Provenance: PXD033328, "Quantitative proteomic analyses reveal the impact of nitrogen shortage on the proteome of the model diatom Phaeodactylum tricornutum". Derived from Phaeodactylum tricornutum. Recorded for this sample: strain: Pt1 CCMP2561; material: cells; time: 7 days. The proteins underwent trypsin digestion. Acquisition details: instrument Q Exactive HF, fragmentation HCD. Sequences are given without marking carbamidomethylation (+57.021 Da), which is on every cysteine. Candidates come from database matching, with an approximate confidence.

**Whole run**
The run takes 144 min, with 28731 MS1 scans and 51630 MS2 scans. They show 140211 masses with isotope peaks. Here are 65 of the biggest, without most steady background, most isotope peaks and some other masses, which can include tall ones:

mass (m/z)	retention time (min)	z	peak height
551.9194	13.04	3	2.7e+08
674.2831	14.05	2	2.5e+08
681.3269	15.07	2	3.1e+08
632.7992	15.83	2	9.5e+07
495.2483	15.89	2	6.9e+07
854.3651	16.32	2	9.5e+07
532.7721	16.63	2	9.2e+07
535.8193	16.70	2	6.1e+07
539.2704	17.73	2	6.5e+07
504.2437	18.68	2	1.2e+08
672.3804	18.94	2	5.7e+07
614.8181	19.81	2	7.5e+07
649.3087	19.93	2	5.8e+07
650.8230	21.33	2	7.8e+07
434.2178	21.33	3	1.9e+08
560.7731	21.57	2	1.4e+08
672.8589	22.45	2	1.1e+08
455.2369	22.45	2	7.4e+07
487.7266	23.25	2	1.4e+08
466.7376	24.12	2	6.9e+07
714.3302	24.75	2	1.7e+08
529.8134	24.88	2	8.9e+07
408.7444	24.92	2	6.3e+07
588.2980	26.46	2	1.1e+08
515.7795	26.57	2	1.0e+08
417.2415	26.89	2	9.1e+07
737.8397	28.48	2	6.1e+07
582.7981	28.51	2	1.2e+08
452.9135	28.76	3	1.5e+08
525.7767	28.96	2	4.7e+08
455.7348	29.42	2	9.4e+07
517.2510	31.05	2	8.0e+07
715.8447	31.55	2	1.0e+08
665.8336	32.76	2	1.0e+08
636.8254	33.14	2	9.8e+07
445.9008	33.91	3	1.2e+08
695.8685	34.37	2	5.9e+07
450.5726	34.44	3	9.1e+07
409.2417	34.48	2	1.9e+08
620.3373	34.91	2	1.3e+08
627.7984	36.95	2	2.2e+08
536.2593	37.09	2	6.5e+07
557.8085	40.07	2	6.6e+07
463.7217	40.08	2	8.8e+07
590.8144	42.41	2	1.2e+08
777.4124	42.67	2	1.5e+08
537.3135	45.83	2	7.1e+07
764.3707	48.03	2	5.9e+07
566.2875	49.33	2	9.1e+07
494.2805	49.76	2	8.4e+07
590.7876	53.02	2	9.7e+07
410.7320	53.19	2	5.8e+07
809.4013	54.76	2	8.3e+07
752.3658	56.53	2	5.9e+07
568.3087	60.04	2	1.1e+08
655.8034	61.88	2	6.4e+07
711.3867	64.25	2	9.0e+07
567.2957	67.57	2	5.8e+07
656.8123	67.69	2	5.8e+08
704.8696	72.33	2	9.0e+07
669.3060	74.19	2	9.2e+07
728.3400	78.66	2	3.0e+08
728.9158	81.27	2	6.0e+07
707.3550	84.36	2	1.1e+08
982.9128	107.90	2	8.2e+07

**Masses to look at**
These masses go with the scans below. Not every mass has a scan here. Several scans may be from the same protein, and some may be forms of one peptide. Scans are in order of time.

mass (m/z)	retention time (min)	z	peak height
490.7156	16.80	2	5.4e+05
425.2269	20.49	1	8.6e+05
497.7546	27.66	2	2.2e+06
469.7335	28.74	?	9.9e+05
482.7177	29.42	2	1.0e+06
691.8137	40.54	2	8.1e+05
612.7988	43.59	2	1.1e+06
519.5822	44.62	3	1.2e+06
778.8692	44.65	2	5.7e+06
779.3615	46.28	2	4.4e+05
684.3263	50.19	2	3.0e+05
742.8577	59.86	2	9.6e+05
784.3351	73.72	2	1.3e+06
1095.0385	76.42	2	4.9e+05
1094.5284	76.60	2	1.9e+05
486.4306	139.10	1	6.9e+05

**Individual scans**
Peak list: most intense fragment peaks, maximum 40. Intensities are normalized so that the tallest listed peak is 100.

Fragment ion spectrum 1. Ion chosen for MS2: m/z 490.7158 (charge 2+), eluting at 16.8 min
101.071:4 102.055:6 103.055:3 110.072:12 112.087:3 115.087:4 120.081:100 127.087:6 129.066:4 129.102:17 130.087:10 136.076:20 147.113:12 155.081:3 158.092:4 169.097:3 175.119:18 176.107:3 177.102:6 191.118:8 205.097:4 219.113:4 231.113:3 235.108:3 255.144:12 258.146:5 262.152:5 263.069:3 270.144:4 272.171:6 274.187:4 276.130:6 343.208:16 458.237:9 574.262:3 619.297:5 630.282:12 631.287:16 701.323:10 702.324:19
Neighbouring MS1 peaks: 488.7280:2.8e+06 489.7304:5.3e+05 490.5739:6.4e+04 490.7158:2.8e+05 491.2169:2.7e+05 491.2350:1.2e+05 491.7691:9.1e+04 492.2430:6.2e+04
Marked peaks:
- y1, 147.113
- y5, 619.297
- b2, 263.069
- y1-H2O, 129.102
- y1-NH3, 130.087
- y2-H2O, 258.146
- y6-NH3, 701.323
- imm(E), 102.055
Suggested sequence: M(+15.99)DVDDLEK (confidence 0.90)

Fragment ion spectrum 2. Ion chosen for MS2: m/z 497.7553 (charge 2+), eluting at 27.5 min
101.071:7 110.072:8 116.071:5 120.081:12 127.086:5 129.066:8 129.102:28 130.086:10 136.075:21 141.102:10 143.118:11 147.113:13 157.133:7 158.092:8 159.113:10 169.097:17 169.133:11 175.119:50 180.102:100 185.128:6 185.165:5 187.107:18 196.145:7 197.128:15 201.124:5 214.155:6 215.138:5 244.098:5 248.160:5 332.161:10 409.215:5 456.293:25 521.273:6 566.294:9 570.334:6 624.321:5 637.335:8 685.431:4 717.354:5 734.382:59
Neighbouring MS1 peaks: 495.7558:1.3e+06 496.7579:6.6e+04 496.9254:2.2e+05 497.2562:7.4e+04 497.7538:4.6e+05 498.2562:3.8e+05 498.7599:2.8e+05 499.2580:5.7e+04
Marked peaks:
- y1, 175.119
- y4, 566.294
- y5, 637.335
- y6, 734.382
- y1-NH3, 158.092
- y6-NH3, 717.354
- b2-CH4SO, 197.128
- int. PAY, 332.161
- imm(Y), 136.075
Suggested sequence: LM(+15.99)PAYLDR (confidence 0.99)

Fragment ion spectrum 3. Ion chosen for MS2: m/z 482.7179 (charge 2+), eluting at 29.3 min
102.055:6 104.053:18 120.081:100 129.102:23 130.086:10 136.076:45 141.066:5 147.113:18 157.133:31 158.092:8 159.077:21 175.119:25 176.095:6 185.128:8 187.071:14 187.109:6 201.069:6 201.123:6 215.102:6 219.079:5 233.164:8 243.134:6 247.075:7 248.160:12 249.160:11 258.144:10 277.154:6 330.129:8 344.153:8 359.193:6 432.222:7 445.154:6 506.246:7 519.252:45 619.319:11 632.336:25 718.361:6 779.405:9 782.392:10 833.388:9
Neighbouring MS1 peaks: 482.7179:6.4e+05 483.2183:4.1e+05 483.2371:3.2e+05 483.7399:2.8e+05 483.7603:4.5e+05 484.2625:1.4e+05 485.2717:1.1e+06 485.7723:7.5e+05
Marked peaks:
- y1, 147.113
- y6, 718.361
- y7, 833.388
- b2, 247.075
- y1-H2O, 129.102
- y1-NH3, 130.086
- y2-H2O, 258.144
- a2, 219.079
- imm(E), 102.055
- imm(M), 104.053
Suggested sequence: MDVDDLEK (confidence 0.90)

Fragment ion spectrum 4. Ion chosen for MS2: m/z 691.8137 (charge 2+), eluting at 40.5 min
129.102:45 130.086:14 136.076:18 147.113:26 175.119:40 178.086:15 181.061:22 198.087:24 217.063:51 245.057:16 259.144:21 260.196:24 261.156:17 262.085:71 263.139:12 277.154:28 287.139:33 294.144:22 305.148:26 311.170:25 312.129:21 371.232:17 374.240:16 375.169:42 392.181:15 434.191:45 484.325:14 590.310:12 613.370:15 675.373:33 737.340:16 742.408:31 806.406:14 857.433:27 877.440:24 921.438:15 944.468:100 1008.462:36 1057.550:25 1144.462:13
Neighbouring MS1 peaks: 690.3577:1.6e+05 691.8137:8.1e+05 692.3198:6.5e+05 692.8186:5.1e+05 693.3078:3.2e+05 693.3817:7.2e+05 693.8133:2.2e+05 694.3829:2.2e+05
Marked peaks:
- y1, 175.119
- y6, 806.406
- y7, 921.438
- y8, 1008.462
- b2, 262.085
- b3, 375.169
- y4-CH4SO, 484.325
- y5-CH4SO, 613.370
- y6-CH4SO, 742.408
- y7-CH4SO, 857.433
- y8-CH4SO, 944.468
- y9-CH4SO, 1057.550
- b2-CH4SO, 198.087
- b2-NH3, 245.057
- b3-CH4SO, 311.170
Suggested sequence: M(+15.99)NLSDEEIM(+15.99)IR (confidence 0.90)

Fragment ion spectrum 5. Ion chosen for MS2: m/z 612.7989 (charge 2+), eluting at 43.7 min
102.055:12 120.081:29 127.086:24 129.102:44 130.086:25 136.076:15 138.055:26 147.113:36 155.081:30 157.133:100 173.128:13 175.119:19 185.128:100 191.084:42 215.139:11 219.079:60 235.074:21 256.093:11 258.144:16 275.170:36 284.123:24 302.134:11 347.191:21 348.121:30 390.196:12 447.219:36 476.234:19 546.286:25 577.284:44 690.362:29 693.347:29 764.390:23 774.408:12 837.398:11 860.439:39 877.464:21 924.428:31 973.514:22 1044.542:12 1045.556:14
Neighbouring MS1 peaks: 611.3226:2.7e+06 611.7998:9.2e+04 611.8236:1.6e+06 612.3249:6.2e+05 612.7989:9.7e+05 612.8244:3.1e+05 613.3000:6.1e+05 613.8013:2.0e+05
Marked peaks:
- y1, 147.113
- y3, 275.170
- y4, 390.196
- y5, 447.219
- y6, 546.286
- y7, 693.347
- y8, 764.390
- b2, 219.079
- b3, 348.121
- y1-H2O, 129.102
- y1-NH3, 130.086
- y3-NH3, 258.144
- y9-NH3, 860.439
- b2-CH4SO, 155.081
- b3-CH4SO, 284.123
- a2, 191.084
- int. LA-CO, 157.133
- int. LA, 185.128
- imm(E), 102.055
- imm(F), 120.081
Suggested sequence: M(+15.99)AELAFVGDGAK (confidence 0.99)

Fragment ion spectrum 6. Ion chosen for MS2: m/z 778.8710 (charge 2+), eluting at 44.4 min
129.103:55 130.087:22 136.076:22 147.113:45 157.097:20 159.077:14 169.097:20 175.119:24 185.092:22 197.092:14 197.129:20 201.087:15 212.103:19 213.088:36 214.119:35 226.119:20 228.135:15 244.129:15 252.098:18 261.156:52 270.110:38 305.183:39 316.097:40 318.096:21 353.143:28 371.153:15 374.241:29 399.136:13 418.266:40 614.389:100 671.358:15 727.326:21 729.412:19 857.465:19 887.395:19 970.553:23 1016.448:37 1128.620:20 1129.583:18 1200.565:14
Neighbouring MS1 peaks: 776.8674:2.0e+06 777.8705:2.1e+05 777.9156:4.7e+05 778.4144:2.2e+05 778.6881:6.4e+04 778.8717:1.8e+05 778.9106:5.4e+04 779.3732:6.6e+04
Marked peaks:
- y1, 175.119
- y7, 887.395
- y8, 1016.448
- y10, 1200.565
- b2, 157.097
- b3, 228.135
- a2, 129.103
- imm(Y), 136.076
Suggested sequence: VGAEAIEAYSNNYR (confidence 0.90)

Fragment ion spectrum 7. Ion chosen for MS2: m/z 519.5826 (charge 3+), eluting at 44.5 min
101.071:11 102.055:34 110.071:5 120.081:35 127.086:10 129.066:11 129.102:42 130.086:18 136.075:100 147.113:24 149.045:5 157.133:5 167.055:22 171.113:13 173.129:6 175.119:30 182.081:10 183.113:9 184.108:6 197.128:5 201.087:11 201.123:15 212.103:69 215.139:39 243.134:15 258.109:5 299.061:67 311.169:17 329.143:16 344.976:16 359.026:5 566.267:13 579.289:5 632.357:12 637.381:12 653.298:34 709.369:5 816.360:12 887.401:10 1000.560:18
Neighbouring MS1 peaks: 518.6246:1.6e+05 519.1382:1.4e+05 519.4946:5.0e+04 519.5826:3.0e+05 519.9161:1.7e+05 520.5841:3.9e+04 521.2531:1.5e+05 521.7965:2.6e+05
Marked peaks:
- y1, 175.119
- y4, 566.267
- y5, 653.298
- y6, 816.360
- y7, 887.401
- a2, 129.102
- int. GAE, 258.109
- int. GAEA, 329.143
- imm(E), 102.055
- imm(Y), 136.075
Suggested sequence: VGAEAIEAYSNNYR (confidence 0.90)

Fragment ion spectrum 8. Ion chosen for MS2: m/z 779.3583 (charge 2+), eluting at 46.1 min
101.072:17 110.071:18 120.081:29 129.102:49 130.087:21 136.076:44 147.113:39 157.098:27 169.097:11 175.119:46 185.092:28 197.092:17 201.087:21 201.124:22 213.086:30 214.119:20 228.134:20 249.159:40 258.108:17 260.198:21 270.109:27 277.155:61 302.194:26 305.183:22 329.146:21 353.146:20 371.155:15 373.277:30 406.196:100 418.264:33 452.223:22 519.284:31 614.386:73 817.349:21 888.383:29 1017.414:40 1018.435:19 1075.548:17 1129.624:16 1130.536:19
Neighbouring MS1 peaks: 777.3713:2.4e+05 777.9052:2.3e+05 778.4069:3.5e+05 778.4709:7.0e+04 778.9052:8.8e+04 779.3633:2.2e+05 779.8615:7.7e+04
Against scan 6, the neutral mass is about 0.97 Da heavier. The peaks in common include that scan's b2, b3 and y1. Shifted by that mass: that scan's y7 to 888.383, y8 to 1017.414.
Marked peaks:
- y1, 175.119
- y3, 452.223
- y6, 817.349
- y7, 888.383
- y8, 1017.414
- b2, 157.098
- b3, 228.134
- a2, 129.102
- int. GAE, 258.108
- int. GAEA, 329.146
- imm(Y), 136.076
Suggested sequence: VGAEAIEAYSN(+0.98)NYR (confidence 0.95)

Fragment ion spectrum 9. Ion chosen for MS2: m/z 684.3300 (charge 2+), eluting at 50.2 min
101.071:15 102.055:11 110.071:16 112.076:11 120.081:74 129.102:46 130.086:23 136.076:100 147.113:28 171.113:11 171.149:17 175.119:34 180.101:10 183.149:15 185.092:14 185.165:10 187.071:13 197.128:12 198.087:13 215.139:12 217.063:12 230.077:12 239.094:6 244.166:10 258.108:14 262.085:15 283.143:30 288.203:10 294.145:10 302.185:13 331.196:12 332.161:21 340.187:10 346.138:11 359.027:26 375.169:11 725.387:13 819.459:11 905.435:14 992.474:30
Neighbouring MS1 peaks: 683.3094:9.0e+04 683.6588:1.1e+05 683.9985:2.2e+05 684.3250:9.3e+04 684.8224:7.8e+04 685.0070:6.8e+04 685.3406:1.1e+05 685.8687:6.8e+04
Marked peaks:
- y1, 175.119
- y2, 288.203
- y7, 905.435
- y8, 992.474
- b2, 262.085
- b3, 375.169
- b2-CH4SO, 198.087
- imm(E), 102.055
Suggested sequence: M(+15.99)NLSDEEIMIR isolated at M+1 (confidence 0.50)

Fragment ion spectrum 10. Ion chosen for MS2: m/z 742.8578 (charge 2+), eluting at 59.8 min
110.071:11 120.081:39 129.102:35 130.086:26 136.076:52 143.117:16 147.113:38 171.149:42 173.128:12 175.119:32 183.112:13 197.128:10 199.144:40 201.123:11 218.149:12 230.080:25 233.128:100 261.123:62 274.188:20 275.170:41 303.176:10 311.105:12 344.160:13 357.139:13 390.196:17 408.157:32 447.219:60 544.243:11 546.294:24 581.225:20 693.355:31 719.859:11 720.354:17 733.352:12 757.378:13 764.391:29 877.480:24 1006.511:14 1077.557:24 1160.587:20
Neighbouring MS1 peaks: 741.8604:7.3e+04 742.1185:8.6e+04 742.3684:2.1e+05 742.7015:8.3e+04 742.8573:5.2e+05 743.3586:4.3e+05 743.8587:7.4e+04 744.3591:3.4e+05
Relative to scan 5, the neutral mass is about 260.12 Da heavier. Shared peaks include scan 5's y1, y3, y4, y5, y6, y7 and y8.
Marked peaks:
- y1, 147.113
- y2, 218.149
- y3, 275.170
- y4, 390.196
- y5, 447.219
- y6, 546.294
- y7, 693.355
- y8, 764.391
- y9, 877.480
- y10, 1006.511
- y11, 1077.557
- b2, 261.123
- b3, 408.157
- y1-H2O, 129.102
- y1-NH3, 130.086
- y2-NH3, 201.123
- y12-CH4SO, 1160.587
- b3-CH4SO, 344.160
- b5-CH4SO, 544.243
- a2, 233.128
- int. YM(+15.99), 311.105
- imm(F), 120.081
- imm(Y), 136.076
Suggested sequence: PYM(+15.99)AELAFVGDGAK (confidence 0.99)

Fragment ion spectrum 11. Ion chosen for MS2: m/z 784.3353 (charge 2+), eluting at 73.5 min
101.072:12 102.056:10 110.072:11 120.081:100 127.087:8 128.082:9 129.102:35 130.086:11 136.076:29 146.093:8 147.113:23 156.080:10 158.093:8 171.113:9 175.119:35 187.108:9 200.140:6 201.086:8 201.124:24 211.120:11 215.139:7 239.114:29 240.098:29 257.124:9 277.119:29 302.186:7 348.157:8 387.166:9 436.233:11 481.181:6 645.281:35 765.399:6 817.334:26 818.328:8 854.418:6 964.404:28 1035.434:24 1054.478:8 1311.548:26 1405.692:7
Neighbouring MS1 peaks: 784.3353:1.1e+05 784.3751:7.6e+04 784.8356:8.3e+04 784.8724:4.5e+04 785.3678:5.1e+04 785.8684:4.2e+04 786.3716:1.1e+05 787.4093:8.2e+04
Marked peaks:
- y1, 175.119
- y4, 645.281
- y6, 817.334
- y7, 964.404
- y8, 1035.434
- y10, 1311.548
- b2, 257.124
- y1-NH3, 158.093
- b2-H2O, 239.114
- b2-NH3, 240.098
- b3-NH3, 387.166
- a1, 101.072
- int. EA, 201.086
- int. FE, 277.119
- int. FEA, 348.157
- imm(E), 102.056
- imm(F), 120.081
- imm(Y), 136.076
Suggested sequence: QQFEAFGDFCYR (confidence 0.99)

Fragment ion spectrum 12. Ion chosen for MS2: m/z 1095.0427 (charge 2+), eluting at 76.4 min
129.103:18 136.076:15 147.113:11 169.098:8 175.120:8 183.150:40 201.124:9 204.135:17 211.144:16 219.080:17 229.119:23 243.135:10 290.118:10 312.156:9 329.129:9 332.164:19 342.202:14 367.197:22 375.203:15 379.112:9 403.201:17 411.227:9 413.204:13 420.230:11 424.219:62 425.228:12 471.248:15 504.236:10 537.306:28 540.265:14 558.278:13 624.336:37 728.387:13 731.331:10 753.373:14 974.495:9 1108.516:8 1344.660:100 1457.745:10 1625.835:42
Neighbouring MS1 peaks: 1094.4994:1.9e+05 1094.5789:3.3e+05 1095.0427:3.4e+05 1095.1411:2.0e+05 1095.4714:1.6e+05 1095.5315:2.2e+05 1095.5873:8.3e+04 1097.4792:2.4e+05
Marked peaks:
- y1, 175.120
- y3, 375.203
- y4, 504.236
- y9, 974.495
- y12, 1344.660
- y13, 1457.745
- y15, 1625.835
- b3, 332.164
- b4, 403.201
- b7, 731.331
- int. AM(+15.99)A, 290.118
- int. ACP, 329.129
- int. M(+15.99)AC, 379.112
Suggested sequence: LAM(+15.99)ACPALPLCGLAQTEAER isolated at M+1 (confidence 0.90)

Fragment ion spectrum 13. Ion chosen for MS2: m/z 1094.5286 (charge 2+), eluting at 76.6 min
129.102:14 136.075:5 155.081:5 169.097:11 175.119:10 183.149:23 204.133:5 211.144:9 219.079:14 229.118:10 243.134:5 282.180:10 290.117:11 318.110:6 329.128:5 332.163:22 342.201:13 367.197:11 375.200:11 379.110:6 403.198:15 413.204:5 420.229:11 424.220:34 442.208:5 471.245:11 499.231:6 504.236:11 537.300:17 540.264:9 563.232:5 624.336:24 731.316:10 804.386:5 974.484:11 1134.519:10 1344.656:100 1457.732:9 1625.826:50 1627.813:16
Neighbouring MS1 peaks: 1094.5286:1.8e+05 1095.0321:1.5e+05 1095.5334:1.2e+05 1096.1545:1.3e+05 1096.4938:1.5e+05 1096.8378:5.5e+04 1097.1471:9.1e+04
Marked peaks:
- y1, 175.119
- y3, 375.200
- y4, 504.236
- y7, 804.386
- y9, 974.484
- y10, 1134.519
- y12, 1344.656
- y13, 1457.732
- y15, 1625.826
- b3, 332.163
- b4, 403.198
- b5, 563.232
- b7, 731.316
- b5-CH4SO, 499.231
- int. PA, 169.097
- int. LP-CO, 183.149
- int. LP, 211.144
- int. AM(+15.99), 219.079
- int. PAL, 282.180
- int. AM(+15.99)A, 290.117
- int. ACP, 329.128
- int. M(+15.99)AC, 379.110
- int. CPAL, 442.208
Suggested sequence: LAM(+15.99)ACPALPLCGLAQTEAER (confidence 0.99)

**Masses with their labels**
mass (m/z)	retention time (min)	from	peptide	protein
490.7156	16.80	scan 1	M(+15.99)DVDDLEK	assimilatory sulfite reductase (ferredoxin) (B7FRM6)
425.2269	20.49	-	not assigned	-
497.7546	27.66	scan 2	LM(+15.99)PAYLDR	assimilatory sulfite reductase (ferredoxin) (B7FRM6)
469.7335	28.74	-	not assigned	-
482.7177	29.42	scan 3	MDVDDLEK	assimilatory sulfite reductase (ferredoxin) (B7FRM6)
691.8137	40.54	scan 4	M(+15.99)NLSDEEIM(+15.99)IR	assimilatory sulfite reductase (ferredoxin) (B7FRM6)
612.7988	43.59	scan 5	M(+15.99)AELAFVGDGAK	assimilatory sulfite reductase (ferredoxin) (B7FRM6)
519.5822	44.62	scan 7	VGAEAIEAYSNNYR	assimilatory sulfite reductase (ferredoxin) (B7FRM6)
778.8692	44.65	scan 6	VGAEAIEAYSNNYR	assimilatory sulfite reductase (ferredoxin) (B7FRM6)
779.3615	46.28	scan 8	VGAEAIEAYSN(+0.98)NYR	assimilatory sulfite reductase (ferredoxin) (B7FRM6)
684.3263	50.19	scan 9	M(+15.99)NLSDEEIMIR isolated at M+1 (uncertain)	assimilatory sulfite reductase (ferredoxin) (B7FRM6), if the peptide is right
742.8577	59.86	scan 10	PYM(+15.99)AELAFVGDGAK	assimilatory sulfite reductase (ferredoxin) (B7FRM6)
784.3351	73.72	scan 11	QQFEAFGDFCYR	assimilatory sulfite reductase (ferredoxin) (B7FRM6)
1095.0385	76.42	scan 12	LAM(+15.99)ACPALPLCGLAQTEAER isolated at M+1	assimilatory sulfite reductase (ferredoxin) (B7FRM6)
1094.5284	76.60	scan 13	LAM(+15.99)ACPALPLCGLAQTEAER	assimilatory sulfite reductase (ferredoxin) (B7FRM6)
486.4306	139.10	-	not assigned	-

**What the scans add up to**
- Scans 1, 2, 3, 4, 5, 6, 7, 8, 10, 11, 12 and 13: 8 peptides of assimilatory sulfite reductase (ferredoxin) (PHATRDRAFT_24374, B7FRM6). These scans cover residues 488-515, 523-533, 544-557, 580-587 and 601-626 of its 633 residues. Scan 9 may belong here too.